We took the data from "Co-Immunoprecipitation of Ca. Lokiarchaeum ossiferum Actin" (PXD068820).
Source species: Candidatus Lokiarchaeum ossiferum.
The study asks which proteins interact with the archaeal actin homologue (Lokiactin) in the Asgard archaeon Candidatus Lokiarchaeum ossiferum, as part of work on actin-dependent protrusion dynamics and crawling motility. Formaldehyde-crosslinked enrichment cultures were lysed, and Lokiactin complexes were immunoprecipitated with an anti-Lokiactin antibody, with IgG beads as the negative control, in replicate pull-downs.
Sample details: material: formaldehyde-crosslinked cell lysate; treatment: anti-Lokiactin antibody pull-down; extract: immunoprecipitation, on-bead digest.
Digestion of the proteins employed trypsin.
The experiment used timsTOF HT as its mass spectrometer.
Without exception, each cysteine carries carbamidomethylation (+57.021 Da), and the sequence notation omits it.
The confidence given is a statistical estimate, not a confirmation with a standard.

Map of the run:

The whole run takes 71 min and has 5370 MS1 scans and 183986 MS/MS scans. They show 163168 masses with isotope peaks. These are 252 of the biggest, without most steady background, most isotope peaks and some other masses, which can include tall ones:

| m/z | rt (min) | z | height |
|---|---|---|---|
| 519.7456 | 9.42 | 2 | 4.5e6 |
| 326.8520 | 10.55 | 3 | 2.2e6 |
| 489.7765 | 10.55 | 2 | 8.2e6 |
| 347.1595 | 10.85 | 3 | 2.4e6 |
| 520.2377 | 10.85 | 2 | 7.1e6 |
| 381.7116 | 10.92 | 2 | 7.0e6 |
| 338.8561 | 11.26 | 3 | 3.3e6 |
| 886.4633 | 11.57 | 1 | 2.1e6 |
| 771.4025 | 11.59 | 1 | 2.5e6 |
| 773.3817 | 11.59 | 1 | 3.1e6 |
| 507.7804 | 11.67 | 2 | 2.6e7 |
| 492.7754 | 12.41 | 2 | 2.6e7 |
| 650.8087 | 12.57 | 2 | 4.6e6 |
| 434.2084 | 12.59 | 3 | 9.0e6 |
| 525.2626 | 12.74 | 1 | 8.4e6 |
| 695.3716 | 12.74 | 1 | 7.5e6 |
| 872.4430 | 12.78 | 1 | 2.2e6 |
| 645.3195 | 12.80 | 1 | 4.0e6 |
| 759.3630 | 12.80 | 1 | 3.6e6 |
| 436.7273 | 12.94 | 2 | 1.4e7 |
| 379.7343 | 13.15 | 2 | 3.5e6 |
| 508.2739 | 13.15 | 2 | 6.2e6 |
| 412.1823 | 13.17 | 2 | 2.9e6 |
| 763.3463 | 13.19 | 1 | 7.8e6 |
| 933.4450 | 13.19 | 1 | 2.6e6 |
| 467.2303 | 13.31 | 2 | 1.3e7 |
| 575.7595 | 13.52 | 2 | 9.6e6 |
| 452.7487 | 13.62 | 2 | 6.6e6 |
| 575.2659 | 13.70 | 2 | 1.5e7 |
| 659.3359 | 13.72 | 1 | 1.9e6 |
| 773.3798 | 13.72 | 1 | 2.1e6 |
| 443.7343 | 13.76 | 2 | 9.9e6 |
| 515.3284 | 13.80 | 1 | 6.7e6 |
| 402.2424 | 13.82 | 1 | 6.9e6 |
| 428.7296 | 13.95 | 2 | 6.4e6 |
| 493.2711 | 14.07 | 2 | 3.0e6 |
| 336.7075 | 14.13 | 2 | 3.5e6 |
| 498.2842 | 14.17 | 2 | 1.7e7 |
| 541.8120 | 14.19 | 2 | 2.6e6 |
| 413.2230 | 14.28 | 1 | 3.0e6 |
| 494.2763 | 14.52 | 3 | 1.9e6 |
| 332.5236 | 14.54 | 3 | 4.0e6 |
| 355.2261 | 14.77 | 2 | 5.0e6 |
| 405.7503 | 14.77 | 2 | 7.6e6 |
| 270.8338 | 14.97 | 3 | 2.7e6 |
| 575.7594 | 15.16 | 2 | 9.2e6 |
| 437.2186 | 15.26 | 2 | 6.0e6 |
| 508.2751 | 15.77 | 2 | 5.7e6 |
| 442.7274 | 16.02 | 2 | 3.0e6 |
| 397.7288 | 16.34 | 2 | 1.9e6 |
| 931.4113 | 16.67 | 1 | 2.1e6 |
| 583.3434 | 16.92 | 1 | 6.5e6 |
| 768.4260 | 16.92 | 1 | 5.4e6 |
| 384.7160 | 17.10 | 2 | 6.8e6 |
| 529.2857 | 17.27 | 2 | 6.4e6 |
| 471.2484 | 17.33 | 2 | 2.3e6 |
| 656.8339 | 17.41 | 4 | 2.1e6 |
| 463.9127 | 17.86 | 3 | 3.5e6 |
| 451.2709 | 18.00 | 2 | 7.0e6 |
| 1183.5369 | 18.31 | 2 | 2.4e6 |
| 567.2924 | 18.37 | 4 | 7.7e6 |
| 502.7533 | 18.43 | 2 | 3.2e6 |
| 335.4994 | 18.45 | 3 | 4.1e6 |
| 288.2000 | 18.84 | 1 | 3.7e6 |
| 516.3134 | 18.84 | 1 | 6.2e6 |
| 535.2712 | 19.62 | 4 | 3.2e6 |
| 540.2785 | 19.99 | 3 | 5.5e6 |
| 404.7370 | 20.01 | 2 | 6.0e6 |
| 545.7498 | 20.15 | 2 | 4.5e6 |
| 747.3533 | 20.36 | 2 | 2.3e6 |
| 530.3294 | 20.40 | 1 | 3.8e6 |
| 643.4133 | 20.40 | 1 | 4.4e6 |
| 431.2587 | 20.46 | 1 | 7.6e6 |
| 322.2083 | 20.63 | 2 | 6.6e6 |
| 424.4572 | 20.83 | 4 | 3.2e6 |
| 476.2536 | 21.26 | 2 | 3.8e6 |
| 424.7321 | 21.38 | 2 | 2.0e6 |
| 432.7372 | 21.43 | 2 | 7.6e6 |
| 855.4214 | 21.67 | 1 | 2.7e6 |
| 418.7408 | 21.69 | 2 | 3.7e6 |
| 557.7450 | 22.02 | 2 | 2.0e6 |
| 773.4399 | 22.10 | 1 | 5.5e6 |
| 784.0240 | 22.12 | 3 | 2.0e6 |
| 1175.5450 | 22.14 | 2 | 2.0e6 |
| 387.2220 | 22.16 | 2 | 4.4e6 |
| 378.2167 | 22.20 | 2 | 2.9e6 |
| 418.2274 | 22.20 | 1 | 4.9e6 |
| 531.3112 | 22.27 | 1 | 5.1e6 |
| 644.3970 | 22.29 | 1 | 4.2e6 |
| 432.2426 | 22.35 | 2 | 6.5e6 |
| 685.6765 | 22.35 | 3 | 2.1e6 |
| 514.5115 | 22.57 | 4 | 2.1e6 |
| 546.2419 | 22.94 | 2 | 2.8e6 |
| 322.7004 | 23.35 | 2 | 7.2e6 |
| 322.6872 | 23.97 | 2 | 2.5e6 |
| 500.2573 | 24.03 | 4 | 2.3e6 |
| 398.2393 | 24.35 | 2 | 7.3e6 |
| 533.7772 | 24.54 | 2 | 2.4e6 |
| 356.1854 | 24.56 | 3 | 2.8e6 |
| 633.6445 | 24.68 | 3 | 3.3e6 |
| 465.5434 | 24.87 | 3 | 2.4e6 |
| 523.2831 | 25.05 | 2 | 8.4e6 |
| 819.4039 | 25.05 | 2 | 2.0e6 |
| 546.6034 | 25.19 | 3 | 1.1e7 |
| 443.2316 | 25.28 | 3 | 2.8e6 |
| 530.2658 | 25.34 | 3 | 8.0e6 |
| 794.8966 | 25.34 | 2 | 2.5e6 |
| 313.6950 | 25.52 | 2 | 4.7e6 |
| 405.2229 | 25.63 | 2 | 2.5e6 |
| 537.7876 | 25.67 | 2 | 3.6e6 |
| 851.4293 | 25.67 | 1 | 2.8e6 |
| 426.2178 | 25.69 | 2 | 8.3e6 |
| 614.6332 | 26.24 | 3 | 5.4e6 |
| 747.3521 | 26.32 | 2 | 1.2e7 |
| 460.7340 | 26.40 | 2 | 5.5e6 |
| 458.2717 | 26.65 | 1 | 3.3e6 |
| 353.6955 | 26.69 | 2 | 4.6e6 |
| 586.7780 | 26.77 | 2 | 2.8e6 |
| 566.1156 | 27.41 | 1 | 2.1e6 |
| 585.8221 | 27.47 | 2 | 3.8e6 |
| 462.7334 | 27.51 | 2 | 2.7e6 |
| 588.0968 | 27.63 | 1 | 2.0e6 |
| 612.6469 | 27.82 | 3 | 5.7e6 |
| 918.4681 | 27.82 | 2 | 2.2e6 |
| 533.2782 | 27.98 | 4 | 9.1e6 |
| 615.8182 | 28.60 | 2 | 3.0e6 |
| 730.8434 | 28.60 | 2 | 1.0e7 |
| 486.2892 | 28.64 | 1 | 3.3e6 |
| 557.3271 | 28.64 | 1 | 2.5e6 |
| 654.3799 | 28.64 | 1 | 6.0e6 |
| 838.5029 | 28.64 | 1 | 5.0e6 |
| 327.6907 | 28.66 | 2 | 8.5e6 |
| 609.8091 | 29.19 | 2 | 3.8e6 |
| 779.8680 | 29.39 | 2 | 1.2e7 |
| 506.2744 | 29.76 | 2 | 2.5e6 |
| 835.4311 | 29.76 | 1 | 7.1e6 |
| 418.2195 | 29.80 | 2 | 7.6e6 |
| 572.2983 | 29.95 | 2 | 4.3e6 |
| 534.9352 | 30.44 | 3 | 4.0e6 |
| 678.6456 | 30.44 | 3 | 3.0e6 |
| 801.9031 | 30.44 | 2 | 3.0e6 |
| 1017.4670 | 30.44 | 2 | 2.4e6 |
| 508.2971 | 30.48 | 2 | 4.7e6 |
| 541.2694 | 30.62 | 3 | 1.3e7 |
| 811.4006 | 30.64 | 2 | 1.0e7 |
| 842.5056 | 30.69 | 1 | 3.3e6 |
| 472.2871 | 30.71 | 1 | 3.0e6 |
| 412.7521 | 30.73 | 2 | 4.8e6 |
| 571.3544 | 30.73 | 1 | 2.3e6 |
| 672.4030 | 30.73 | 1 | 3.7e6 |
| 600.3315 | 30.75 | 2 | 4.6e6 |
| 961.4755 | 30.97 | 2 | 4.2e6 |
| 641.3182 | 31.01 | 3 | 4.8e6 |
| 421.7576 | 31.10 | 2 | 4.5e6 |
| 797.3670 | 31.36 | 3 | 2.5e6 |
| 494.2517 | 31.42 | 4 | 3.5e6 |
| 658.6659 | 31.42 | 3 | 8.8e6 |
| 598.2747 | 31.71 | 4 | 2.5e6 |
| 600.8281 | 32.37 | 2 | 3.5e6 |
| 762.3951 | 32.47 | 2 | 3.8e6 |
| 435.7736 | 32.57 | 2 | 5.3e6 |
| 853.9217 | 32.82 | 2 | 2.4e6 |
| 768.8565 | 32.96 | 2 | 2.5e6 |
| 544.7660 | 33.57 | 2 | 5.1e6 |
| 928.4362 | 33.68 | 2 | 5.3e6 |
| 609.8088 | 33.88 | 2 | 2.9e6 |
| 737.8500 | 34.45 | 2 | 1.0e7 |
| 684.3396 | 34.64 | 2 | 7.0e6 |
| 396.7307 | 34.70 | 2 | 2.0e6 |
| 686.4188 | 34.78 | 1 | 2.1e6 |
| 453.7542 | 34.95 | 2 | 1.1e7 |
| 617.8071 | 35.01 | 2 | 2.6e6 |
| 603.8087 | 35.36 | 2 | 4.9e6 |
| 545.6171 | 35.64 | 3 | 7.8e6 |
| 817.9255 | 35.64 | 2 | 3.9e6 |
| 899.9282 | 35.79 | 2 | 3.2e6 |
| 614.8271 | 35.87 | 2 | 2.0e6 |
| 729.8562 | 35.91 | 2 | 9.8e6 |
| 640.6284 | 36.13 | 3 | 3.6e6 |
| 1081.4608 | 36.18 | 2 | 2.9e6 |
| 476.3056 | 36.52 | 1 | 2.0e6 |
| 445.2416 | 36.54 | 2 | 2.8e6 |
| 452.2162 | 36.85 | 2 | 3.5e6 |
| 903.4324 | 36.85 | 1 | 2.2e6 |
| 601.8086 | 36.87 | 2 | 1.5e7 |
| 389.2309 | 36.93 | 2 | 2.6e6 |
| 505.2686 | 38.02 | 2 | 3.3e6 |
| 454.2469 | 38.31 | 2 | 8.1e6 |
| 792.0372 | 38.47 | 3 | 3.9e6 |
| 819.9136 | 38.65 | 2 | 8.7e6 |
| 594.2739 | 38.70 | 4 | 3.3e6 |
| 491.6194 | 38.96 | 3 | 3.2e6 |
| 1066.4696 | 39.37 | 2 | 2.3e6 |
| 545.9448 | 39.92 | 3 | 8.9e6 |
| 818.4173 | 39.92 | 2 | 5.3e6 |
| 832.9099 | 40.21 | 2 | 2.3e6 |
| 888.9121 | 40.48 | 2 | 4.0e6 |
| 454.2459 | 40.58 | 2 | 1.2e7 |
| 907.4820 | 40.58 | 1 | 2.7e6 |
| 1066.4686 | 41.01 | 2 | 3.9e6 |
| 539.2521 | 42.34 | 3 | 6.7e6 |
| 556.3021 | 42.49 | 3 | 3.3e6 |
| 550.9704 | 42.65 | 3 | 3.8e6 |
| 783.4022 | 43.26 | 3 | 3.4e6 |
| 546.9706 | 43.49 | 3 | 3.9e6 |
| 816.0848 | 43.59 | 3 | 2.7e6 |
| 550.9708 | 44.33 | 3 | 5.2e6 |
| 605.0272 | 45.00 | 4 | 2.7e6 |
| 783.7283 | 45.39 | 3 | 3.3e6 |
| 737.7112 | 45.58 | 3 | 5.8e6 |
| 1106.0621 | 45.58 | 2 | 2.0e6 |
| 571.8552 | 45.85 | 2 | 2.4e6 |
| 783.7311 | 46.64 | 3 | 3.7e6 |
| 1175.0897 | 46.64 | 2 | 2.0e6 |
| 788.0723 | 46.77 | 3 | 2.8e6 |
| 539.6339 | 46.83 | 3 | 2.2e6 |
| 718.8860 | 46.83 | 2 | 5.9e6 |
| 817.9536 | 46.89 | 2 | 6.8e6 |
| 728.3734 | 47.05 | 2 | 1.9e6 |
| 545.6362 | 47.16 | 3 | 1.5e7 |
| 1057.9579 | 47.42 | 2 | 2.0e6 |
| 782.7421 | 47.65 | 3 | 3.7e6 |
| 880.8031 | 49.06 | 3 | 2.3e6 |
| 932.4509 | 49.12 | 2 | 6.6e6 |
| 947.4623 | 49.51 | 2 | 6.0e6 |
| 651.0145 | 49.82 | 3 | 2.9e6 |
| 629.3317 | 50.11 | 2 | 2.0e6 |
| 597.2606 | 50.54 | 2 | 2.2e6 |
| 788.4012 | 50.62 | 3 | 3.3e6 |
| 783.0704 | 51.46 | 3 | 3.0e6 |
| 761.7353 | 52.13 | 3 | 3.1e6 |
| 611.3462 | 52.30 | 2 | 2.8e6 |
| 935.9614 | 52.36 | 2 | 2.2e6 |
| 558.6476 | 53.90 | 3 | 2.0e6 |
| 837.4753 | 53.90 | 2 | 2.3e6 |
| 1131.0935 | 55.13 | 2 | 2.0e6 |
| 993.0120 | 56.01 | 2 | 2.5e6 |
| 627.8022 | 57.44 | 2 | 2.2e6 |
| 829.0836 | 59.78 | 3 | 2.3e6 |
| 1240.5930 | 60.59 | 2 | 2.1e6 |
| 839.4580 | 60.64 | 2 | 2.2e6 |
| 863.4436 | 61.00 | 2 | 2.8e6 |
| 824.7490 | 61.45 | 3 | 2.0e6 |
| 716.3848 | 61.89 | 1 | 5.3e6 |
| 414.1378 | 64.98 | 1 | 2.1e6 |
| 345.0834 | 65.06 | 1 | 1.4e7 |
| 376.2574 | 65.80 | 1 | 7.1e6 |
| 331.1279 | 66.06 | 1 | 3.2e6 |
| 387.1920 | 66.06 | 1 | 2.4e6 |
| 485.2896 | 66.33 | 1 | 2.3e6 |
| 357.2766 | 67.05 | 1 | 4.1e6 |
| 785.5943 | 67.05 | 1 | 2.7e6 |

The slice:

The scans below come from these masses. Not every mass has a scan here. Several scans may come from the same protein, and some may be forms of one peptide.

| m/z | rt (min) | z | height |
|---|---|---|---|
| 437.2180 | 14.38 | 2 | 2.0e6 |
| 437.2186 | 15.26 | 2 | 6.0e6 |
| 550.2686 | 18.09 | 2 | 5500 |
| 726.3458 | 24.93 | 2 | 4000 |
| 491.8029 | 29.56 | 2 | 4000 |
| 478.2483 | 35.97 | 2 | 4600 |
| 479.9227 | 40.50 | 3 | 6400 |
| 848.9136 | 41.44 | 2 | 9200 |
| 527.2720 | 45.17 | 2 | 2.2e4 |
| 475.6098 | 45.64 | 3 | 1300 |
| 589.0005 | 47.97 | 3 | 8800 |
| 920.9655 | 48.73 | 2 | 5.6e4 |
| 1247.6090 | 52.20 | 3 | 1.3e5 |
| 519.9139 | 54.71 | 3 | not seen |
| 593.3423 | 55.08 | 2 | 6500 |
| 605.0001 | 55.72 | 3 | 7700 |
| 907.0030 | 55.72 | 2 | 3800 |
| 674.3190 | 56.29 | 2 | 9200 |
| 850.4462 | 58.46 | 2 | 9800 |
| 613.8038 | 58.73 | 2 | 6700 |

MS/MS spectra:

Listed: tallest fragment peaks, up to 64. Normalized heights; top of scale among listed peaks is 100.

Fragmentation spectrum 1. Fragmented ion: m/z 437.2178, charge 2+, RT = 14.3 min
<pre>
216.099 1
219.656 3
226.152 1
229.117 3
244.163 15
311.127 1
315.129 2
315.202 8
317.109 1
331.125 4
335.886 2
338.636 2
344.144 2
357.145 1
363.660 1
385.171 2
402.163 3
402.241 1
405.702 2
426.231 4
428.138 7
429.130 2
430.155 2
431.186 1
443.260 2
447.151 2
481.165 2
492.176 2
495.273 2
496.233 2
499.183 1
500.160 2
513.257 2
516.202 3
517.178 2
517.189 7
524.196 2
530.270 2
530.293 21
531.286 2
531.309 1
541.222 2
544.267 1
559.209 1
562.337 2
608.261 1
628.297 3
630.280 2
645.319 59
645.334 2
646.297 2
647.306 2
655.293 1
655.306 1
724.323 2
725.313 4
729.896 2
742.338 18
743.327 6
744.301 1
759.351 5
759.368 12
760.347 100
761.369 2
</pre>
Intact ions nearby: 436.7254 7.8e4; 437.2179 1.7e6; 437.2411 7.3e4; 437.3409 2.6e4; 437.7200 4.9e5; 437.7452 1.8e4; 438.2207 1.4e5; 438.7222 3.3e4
Identified fragments: nothing assigned
Peptide matches: unassigned
Several fragments fit a peptide of similar m/z: LNDSQAPK, charge 2, m/z 436.72; its peaks: 315.20 is y3, 443.26 is y4, 530.29 is y5, 645.32 is y6, 759.37 is y7

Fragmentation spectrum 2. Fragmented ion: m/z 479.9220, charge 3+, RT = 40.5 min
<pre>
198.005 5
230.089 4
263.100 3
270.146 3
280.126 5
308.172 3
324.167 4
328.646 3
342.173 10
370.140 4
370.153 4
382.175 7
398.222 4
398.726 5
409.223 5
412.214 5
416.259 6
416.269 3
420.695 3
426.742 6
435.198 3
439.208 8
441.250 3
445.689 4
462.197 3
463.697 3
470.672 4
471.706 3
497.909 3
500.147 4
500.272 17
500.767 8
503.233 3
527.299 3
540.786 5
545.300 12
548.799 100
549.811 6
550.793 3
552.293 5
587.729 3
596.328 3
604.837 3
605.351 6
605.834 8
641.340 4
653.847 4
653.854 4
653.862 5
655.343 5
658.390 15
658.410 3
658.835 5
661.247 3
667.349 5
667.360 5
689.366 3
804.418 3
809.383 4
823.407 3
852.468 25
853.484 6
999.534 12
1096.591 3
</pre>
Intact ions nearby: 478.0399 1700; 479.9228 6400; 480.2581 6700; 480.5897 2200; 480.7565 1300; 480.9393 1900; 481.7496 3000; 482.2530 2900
Identified fragments: 416.26 is y4, 545.30 is y5, 658.39 is y6, 398.22 is y7++, 852.47 is y8, 426.74 is y8++, 999.53 is y9, 500.27 is y9++, 1096.59 is y10, 548.80 is y10++, 605.35 is y11++, 342.17 is b3, 527.30 is y5-H2O, 596.33 is y11-H2O++, 653.85 is y12-NH3++, 324.17 is b3-H2O, 382.18 is b7-NH3++, 308.17 is internal GHI, 439.21 is internal PFGH, 552.29 is internal PFGHI
Peptide matches:
1. NNIPFGHIEAGIR: 99%

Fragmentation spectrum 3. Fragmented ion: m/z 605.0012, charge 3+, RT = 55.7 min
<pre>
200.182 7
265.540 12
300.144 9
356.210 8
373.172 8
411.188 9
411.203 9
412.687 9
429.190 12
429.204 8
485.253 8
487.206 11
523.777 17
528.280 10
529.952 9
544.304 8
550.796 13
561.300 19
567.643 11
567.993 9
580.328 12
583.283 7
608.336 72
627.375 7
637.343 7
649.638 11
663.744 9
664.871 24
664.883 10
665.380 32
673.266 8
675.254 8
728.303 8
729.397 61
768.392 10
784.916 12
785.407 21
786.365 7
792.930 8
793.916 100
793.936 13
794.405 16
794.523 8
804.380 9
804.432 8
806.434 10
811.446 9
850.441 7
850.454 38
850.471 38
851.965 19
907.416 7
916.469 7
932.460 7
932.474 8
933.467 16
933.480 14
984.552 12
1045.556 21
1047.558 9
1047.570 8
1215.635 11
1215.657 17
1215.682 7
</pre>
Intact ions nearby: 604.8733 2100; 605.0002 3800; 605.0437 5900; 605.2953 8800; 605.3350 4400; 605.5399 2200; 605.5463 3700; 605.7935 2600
Identified fragments: 561.30 is y4, 932.47 is y7, 1045.56 is y8, 1215.66 is y10, 608.34 is y10++, 664.87 is y11++, 729.40 is y12++, 793.92 is y13++, 850.45 is y14++, 485.25 is b4, 785.41 is y6-H2O, 784.92 is y13-H2O++, 580.33 is b5-H2O, 637.34 is b6-H2O, 528.28 is internal EEIR
Peptide matches:
1. ILEELGIIEEIREEK: 99%

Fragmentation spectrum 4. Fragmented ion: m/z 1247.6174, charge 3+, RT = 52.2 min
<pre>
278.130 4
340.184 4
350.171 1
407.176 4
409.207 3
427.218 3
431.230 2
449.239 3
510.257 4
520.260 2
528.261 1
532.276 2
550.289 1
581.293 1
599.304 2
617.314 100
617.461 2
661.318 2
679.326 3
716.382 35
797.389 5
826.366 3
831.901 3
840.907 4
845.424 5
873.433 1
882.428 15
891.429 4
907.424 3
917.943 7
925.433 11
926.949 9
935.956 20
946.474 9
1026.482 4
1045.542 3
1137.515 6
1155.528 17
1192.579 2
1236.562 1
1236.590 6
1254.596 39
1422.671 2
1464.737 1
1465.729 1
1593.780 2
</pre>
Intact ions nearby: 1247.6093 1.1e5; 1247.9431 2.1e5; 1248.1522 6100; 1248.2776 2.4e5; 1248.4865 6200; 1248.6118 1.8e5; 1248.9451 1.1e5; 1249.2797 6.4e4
Identified fragments: 599.30 is y10++, 935.96 is y16++, 1593.78 is b15, 926.95 is y16-H2O++
Peptide matches:
1. IQSFGITNFADTNLAFQNMIEVSKEM(+15.99)GFELISK with an M+2 precursor: 15%
2. IQSFGITNFADTNLAFQNM(+15.99)IEVSKEMGFELISK with an M+2 precursor: 10%
3. anything else: 75%

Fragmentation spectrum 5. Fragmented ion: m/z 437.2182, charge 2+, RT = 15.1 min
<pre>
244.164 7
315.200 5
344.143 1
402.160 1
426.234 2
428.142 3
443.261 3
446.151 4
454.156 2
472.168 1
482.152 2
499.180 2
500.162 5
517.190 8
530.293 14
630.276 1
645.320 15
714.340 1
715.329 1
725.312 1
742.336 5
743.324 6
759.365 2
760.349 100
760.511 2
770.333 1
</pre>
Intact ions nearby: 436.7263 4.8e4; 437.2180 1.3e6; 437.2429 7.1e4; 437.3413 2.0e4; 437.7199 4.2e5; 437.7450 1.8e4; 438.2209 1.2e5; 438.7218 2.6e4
Identified fragments: nothing assigned
Peptide matches: none found

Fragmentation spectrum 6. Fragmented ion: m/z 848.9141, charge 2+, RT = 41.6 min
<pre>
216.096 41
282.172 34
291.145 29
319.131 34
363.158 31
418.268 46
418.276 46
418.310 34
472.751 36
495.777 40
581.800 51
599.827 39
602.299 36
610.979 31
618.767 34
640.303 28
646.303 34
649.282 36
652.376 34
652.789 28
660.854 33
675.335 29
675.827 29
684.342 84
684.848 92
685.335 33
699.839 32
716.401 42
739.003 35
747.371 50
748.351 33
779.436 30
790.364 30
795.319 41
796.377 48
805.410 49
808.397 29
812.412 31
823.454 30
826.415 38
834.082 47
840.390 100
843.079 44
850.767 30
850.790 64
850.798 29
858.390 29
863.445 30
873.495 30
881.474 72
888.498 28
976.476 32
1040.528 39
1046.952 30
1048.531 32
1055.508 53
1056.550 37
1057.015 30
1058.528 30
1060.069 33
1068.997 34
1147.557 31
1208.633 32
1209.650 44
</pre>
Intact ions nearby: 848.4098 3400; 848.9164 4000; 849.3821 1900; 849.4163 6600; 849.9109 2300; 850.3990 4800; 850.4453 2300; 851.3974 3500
Identified fragments: 418.27 is y4, 888.50 is y8, 1048.53 is y9, 649.28 is b5, 840.39 is prec-NH3++
Peptide matches:
1. IEENYCEVELGTIK: 35%
2. anything else: 65%

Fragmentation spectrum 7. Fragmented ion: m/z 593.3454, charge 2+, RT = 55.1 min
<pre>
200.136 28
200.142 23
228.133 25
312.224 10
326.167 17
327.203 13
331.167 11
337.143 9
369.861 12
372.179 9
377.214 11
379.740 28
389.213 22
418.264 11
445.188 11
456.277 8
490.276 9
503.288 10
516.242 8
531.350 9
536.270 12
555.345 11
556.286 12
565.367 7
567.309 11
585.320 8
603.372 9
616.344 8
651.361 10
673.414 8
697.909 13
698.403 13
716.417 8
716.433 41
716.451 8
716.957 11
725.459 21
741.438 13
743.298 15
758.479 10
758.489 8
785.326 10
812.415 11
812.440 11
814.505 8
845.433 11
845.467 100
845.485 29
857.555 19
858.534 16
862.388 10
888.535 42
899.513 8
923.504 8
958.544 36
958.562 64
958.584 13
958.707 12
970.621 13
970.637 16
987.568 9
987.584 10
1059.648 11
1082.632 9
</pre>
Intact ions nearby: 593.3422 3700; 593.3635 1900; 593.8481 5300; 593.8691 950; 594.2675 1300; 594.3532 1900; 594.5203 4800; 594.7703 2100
Identified fragments: 389.21 is y3, 716.43 is y6, 845.47 is y7, 958.56 is y8, 228.13 is b2, 456.28 is internal TLLQ
Peptide matches:
1. NIIETLLQNK: 90%

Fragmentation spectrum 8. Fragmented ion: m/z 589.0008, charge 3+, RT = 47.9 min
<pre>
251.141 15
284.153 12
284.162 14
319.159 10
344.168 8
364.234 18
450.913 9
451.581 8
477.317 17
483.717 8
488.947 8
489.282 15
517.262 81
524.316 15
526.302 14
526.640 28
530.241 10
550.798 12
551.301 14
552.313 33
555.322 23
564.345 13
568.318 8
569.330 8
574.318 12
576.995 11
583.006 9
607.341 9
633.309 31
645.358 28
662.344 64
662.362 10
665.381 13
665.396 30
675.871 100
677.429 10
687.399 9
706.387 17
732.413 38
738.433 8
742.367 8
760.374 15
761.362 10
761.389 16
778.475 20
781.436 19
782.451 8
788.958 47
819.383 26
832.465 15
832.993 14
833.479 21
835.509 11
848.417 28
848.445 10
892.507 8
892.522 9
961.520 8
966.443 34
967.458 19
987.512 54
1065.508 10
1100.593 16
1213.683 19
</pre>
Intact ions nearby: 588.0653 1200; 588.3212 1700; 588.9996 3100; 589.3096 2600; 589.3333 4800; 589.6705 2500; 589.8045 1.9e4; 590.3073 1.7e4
Identified fragments: 319.16 is y3, 517.26 is y5, 645.36 is y6, 760.37 is y7, 987.51 is y10, 1100.59 is y11, 550.80 is y11++, 1213.68 is y12, 607.34 is y12++, 675.87 is y13++, 732.41 is y14++, 788.96 is y15++, 526.30 is y15+++, 832.47 is y16++, 552.31 is b5, 665.40 is b6, 778.48 is b7, 835.51 is b8, 892.52 is b9, 781.44 is b15++, 742.37 is y7-H2O, 284.16 is b3-H2O, 524.32 is a5, 583.01 is prec-H2O+++, 364.23 is internal LLH, 477.32 is internal LLHI, 551.30 is y11++ 13C
Peptide matches:
1. TSLLHILGGLDKPTDGK: 99%

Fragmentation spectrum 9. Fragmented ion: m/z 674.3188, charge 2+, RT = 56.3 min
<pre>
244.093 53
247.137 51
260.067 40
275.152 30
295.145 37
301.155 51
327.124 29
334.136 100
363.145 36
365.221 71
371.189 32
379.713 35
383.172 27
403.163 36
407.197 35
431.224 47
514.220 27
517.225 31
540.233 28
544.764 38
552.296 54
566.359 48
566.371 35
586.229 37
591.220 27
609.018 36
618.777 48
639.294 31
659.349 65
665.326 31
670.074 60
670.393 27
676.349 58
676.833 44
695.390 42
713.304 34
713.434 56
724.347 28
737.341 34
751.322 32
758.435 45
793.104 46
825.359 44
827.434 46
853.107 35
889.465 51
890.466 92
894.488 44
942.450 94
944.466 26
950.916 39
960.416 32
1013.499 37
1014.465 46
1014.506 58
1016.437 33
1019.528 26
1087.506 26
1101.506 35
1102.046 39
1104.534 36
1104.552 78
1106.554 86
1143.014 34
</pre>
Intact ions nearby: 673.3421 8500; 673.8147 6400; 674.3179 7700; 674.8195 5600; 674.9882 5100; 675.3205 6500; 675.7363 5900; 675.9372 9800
Identified fragments: 365.22 is y3, 659.35 is y5, 758.44 is y6, 379.71 is y6++, 889.47 is y7, 1104.55 is y9, 244.09 is b2, 665.33 is prec-H2O++
Peptide matches:
1. DQSQMVFFFAK: 70%
2. anything else: 30%

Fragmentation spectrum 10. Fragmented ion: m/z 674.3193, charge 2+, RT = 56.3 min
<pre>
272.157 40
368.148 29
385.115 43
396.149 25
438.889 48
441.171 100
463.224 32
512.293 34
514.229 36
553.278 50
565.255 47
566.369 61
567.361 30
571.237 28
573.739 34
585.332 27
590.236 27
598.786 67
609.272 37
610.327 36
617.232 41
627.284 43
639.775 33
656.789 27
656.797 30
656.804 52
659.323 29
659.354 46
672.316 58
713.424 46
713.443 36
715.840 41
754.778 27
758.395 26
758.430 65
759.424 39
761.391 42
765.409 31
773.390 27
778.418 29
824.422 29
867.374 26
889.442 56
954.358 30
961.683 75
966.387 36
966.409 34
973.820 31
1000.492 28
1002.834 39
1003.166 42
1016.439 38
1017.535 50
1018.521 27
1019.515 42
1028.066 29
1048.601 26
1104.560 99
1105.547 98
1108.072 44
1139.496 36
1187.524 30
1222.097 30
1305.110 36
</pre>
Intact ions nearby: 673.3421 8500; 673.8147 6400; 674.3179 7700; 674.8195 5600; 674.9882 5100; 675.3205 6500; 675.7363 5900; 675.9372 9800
Identified fragments: 512.29 is y4, 659.35 is y5, 758.43 is y6, 1017.54 is y8, 1104.56 is y9, 590.24 is b5, 1000.49 is y8-NH3, 441.17 is b4-H2O, 966.41 is b8-NH3
Peptide matches:
1. DQSQMVFFFAK: 90%

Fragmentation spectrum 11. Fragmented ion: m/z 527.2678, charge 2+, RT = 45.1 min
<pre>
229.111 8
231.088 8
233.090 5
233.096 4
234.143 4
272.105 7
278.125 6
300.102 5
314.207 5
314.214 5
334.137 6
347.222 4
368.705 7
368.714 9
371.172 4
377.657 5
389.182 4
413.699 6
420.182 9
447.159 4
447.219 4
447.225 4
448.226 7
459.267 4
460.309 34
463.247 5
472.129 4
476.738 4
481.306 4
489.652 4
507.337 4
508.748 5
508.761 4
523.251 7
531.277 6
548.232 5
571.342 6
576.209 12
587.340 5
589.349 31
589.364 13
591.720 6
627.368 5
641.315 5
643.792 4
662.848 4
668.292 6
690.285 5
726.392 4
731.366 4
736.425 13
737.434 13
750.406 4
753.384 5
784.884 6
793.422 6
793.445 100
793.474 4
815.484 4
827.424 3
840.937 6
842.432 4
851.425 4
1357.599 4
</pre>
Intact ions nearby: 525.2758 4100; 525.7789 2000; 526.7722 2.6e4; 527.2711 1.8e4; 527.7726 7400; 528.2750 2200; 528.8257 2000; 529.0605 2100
Identified fragments: 234.14 is y2, 347.22 is y3, 460.31 is y4, 589.35 is y5, 736.43 is y6, 368.71 is y6++, 793.45 is y7, 571.34 is y5-H2O, 300.10 is b3-H2O, 447.16 is b4-H2O, 576.21 is b5-H2O, 233.10 is a2, 314.21 is internal LIS, 334.14 is internal GFE, 447.22 is internal GFEL
Peptide matches:
1. EMGFELISK: 99%

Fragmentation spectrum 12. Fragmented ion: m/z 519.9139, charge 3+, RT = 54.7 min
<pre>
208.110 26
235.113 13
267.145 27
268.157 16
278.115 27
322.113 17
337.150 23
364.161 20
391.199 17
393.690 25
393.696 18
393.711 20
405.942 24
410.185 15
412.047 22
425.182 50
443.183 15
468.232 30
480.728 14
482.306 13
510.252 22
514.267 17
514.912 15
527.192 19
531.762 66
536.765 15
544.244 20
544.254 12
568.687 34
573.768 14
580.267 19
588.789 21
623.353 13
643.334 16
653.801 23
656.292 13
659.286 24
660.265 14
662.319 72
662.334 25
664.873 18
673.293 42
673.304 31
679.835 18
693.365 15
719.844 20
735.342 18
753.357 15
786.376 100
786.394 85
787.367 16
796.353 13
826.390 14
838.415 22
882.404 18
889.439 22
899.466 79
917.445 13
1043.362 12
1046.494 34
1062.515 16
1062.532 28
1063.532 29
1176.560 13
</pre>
Identified fragments: 544.25 is y4, 673.29 is y5, 337.15 is y5++, 786.38 is y6, 393.70 is y6++, 899.47 is y7, 1062.53 is y8, 531.76 is y8++, 1176.56 is y9, 588.79 is y9++, 662.32 is y10++, 659.29 is b5, 580.27 is y9-NH3++, 653.80 is y10-NH3++, 364.16 is b3-H2O, 391.20 is internal NYI, 425.18 is internal FNY, 527.19 is internal EHEM, 1063.53 is y8 13C
Peptide matches:
1. SFFNYIIEHEMK: 99%

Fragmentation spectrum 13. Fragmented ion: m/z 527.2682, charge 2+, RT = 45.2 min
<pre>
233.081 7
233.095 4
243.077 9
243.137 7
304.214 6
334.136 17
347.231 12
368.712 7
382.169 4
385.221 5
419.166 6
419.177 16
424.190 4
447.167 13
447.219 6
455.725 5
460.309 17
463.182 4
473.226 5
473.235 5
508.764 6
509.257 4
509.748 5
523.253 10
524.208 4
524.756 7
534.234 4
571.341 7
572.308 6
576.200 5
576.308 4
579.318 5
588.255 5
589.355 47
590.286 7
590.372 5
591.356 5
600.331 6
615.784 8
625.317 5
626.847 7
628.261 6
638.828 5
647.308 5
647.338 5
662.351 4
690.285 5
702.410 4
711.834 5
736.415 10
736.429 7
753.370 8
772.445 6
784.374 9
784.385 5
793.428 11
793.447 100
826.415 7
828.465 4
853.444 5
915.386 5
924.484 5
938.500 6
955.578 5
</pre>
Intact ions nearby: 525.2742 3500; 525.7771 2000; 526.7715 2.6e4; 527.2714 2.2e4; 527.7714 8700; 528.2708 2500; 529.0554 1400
The same precursor as scan 11 and at about the same time. Recurring here: scan 11's y3, y4, y5, y6, y6++ and y7.
Identified fragments: 347.23 is y3, 460.31 is y4, 589.36 is y5, 736.43 is y6, 368.71 is y6++, 793.45 is y7, 924.48 is y8, 571.34 is y5-H2O, 243.08 is b2-H2O, 447.17 is b4-H2O, 233.10 is a2
Peptide matches:
1. EMGFELISK: 99%

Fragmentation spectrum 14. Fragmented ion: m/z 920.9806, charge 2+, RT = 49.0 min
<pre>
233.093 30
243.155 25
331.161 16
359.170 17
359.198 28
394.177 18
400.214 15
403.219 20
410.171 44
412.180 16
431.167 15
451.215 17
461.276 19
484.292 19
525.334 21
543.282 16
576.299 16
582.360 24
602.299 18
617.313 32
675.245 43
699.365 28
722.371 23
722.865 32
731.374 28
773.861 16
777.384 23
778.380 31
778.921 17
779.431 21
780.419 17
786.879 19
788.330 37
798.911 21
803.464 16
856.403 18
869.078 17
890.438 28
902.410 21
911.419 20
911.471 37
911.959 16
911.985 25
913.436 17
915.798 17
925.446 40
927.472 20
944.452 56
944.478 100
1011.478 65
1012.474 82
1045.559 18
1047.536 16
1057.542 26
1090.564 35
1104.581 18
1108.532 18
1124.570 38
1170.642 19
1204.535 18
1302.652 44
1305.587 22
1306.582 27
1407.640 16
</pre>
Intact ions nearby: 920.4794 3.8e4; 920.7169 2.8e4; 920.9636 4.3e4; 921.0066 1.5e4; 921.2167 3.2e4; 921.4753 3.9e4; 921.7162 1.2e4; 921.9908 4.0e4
Identified fragments: 461.28 is y5, 576.30 is y6, 777.38 is y8, 1011.48 is y10, 1124.57 is y11, 602.30 is b5, 1045.56 is b9-NH3, 911.47 is prec-NH3++, 1012.47 is y10 13C
Peptide matches:
1. IMTQQLLSFSNDGVSAK with an M+2 precursor: 65%
2. anything else: 35%

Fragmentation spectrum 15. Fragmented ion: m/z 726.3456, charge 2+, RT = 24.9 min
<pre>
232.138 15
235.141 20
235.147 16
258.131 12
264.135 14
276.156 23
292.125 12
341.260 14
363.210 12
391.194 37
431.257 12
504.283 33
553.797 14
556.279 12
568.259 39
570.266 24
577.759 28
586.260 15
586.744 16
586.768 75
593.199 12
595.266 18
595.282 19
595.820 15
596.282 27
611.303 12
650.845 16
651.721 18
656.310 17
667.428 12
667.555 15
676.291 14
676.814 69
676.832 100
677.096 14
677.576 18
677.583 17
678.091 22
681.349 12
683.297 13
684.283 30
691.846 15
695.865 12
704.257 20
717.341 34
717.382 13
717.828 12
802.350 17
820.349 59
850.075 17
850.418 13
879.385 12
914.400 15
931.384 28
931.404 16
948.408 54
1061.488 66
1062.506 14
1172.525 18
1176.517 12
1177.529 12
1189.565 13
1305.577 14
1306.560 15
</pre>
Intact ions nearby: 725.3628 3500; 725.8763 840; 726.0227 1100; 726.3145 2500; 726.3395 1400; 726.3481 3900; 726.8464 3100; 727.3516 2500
Identified fragments: 276.16 is y2, 568.26 is y4, 683.30 is y5, 820.35 is y6, 948.41 is y7, 1061.49 is y8, 1189.57 is y9, 595.28 is y9++, 676.81 is y10++, 391.19 is b3, 504.28 is b4, 1176.52 is b9, 1305.58 is b10, 802.35 is y6-H2O, 931.38 is y7-NH3, 1172.53 is y9-NH3, 586.77 is y9-NH3++, 235.15 is a2, 717.34 is prec-H2O++, 717.83 is prec-NH3++, 1177.53 is b9 13C
Peptide matches:
1. VYQLQHDYEEK: 99%

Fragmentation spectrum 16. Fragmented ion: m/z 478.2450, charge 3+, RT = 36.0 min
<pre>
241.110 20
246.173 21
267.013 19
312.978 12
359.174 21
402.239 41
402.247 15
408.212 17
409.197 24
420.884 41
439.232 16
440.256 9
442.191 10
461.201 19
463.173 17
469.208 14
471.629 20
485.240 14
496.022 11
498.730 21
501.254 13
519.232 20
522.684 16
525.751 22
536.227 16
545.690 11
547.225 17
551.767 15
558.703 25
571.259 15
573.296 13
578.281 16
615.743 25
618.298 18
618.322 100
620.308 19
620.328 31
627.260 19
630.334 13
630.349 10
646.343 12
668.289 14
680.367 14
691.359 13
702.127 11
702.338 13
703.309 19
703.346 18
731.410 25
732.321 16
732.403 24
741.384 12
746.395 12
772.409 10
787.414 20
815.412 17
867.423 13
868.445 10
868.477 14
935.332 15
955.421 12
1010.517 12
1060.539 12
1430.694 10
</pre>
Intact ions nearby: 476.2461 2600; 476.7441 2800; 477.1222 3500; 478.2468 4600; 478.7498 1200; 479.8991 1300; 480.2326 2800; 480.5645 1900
Identified fragments: nothing assigned
Peptide matches: unidentified

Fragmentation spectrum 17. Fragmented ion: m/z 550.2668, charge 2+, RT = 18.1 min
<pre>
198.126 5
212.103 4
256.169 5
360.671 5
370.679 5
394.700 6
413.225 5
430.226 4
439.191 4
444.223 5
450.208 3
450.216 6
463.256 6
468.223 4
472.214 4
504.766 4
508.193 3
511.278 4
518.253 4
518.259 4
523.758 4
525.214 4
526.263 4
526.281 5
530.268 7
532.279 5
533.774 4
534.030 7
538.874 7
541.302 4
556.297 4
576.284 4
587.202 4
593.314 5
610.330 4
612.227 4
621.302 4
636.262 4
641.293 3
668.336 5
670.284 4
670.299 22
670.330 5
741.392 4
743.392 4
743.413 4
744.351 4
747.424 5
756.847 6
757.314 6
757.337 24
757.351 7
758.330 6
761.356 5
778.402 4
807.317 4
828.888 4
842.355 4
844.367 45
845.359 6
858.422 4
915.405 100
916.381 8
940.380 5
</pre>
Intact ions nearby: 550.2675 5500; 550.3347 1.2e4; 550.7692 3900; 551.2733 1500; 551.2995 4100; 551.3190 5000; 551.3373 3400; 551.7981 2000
Identified fragments: 450.22 is y4, 670.30 is y6, 757.34 is y7, 844.37 is y8, 915.41 is y9, 256.17 is b3, 430.23 is b5
Peptide matches:
1. AIASSGYSTDK: 99%

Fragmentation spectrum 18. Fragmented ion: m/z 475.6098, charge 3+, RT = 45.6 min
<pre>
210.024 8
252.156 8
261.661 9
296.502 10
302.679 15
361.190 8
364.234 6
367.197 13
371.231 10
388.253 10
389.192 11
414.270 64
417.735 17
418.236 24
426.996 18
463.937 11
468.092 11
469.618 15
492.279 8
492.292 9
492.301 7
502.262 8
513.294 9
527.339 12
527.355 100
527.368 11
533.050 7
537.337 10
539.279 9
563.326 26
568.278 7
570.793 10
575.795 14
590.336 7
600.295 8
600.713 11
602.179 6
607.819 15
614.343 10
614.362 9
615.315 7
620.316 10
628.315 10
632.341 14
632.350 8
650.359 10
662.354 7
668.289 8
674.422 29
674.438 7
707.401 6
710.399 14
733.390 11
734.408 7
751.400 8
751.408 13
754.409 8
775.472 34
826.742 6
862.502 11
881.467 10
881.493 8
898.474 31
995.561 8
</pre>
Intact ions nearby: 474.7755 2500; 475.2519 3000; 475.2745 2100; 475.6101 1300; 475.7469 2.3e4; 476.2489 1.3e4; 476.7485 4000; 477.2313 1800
Identified fragments: 414.27 is y4, 527.36 is y5, 674.42 is y6, 775.47 is y7, 862.50 is y8, 364.23 is b3, 492.29 is b4, 563.33 is b5, 650.36 is b6, 751.41 is b7, 898.47 is b8, 632.35 is b6-H2O, 733.39 is b7-H2O, 367.20 is b7-H2O++
Peptide matches:
1. IHLQASTFIGPLK: 99%

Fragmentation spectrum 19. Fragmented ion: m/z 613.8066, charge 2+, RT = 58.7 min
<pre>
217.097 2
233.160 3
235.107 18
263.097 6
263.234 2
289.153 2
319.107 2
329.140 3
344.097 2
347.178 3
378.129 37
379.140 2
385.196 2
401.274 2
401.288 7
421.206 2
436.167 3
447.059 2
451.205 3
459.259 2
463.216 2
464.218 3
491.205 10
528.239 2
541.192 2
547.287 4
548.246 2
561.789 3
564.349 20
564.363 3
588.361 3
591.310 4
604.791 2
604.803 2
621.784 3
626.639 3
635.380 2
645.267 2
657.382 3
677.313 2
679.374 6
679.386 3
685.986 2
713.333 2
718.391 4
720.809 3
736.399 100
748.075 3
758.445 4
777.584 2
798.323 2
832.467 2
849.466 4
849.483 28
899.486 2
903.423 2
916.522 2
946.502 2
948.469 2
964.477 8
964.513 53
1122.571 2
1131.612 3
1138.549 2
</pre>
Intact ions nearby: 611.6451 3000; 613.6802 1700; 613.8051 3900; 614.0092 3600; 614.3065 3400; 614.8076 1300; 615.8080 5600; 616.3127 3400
Identified fragments: 401.29 is y3, 564.35 is y4, 679.37 is y5, 736.40 is y6, 849.48 is y7, 964.51 is y8, 378.13 is b3, 491.21 is b4, 718.39 is y6-H2O, 832.47 is y7-NH3, 946.50 is y8-H2O, 547.29 is y9-H2O++, 235.11 is a2, 463.22 is a4, 604.80 is prec-H2O++
Peptide matches:
1. DFDLGDYLIR: 99%

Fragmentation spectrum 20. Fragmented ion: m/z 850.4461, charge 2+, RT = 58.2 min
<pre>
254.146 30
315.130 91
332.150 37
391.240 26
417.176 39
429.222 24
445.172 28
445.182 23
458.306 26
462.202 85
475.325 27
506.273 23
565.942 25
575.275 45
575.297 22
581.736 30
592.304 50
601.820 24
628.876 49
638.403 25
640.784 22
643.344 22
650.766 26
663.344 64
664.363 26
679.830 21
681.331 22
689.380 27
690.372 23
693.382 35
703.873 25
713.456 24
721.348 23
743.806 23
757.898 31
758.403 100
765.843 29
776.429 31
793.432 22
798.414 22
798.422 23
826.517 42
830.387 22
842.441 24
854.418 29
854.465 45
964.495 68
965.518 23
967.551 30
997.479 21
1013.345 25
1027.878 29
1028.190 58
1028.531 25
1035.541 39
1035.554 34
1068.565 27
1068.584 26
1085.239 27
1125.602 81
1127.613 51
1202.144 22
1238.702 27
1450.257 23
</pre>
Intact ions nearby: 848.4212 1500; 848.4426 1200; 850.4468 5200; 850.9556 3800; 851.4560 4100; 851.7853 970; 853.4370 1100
Identified fragments: 854.47 is y6, 967.55 is y7, 1068.58 is y8, 1125.60 is y9, 1238.70 is y10, 693.38 is y11++, 757.90 is y12++, 793.43 is y13++, 315.13 is b3, 462.20 is b4, 575.28 is b5, 689.38 is y5-H2O, 445.17 is b4-NH3
Peptide matches:
1. NAEFIGTLFEQFRK: 99%

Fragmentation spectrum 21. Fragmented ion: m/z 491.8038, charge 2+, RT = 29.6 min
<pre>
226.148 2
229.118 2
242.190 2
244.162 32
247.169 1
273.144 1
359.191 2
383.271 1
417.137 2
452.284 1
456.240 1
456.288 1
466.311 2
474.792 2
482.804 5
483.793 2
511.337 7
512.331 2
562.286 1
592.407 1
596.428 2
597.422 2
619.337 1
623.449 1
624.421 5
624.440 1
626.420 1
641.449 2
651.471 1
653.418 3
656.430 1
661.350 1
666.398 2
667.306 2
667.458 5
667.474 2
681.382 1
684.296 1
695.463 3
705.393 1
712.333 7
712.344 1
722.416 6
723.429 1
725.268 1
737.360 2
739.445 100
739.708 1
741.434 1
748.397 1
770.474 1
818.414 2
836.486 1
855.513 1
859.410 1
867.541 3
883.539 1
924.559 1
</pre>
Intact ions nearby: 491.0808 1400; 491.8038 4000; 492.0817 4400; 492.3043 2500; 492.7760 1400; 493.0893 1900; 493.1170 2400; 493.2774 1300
Identified fragments: 244.16 is y2, 359.19 is y3, 383.27 is b3, 511.34 is b4, 624.42 is b5, 739.45 is b6, 836.49 is b7, 247.17 is b4-H2O++, 722.42 is b6-NH3, 482.80 is prec-H2O++, 229.12 is internal ID
Peptide matches:
1. RLLQIDPK: 95%

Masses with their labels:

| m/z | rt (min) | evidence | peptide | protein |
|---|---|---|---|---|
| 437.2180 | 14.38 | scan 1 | no label | - |
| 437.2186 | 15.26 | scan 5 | no label | - |
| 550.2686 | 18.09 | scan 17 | AIASSGYSTDK | Sensor histidine kinase RcsC (A0ABY6HXF2) |
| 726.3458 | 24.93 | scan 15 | VYQLQHDYEEK | HTH arsR-type domain-containing protein (A0ABY6HYA0) |
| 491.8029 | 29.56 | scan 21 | RLLQIDPK | Sensor histidine kinase RcsC (A0ABY6HXF2) |
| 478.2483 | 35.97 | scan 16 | no label | - |
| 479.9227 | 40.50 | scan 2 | NNIPFGHIEAGIR | UDP-N-acetylglucosamine 2-epimerase (A0ABY6HWX1) |
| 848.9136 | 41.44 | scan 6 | IEENYCEVELGTIK (only a guess) | Uncharacterized protein (A0ABY6HRV0), if the peptide is right |
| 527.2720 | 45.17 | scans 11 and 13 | EMGFELISK | Uncharacterized protein (A0ABY6HRV0) |
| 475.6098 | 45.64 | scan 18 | IHLQASTFIGPLK | Uncharacterized protein (A0ABY6HSR7) |
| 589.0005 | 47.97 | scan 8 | TSLLHILGGLDKPTDGK | ABC transporter ATP-binding protein (A0ABY6HQ73) |
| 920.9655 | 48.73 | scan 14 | IMTQQLLSFSNDGVSAK with an M+2 precursor (uncertain) | Sensor histidine kinase RcsC (A0ABY6HXF2), if the peptide is right |
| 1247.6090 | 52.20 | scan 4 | IQSFGITNFADTNLAFQNMIEVSKEM(+15.99)GFELISK with an M+2 precursor (only a guess) | Uncharacterized protein (A0ABY6HRV0), if the peptide is right |
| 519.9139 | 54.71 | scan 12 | SFFNYIIEHEMK | Uncharacterized protein (A0ABY6HSR7) |
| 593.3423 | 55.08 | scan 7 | NIIETLLQNK | UDP-N-acetylglucosamine 2-epimerase (A0ABY6HWX1) |
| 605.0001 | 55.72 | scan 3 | ILEELGIIEEIREEK | HTH arsR-type domain-containing protein (A0ABY6HYA0) |
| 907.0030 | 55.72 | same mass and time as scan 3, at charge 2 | ILEELGIIEEIREEK | HTH arsR-type domain-containing protein (A0ABY6HYA0) |
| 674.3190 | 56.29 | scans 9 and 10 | DQSQMVFFFAK | Uncharacterized protein (A0ABY6HRV0) |
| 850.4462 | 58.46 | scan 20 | NAEFIGTLFEQFRK | ABC transporter ATP-binding protein (A0ABY6HQ73) |
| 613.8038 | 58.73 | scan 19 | DFDLGDYLIR | ABC transporter ATP-binding protein (A0ABY6HQ73) |

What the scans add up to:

- Scans 2 and 7: 2 peptides of UDP-N-acetylglucosamine 2-epimerase (NEF87_004311, A0ABY6HWX1). These scans cover residues 117-129 and 227-236 of its 450 residues.
- Scans 3 and 15: 2 peptides of HTH arsR-type domain-containing protein (NEF87_003809, A0ABY6HYA0). These scans cover residues 54-68 and 77-87 of its 232 residues.
- Scans 8, 19 and 20: 3 peptides of ABC transporter ATP-binding protein (NEF87_000986, A0ABY6HQ73). These scans cover residues 36-45, 71-87 and 202-215 of its 278 residues.
- Scans 10, 11 and 13: 2 peptides of Uncharacterized protein (NEF87_001882, A0ABY6HRV0). These scans cover residues 298-306 and 310-320 of its 416 residues. Scans 4, 6 and 9 may belong here too.
- Scans 12 and 18: 2 peptides of Uncharacterized protein (NEF87_002840, A0ABY6HSR7). These scans cover residues 682-694 and 715-726 of its 785 residues.
- Scans 17 and 21: 2 peptides of Sensor histidine kinase RcsC (NEF87_004380, A0ABY6HXF2). These scans cover residues 452-459 and 462-472 of its 508 residues. Scan 14 may belong here too.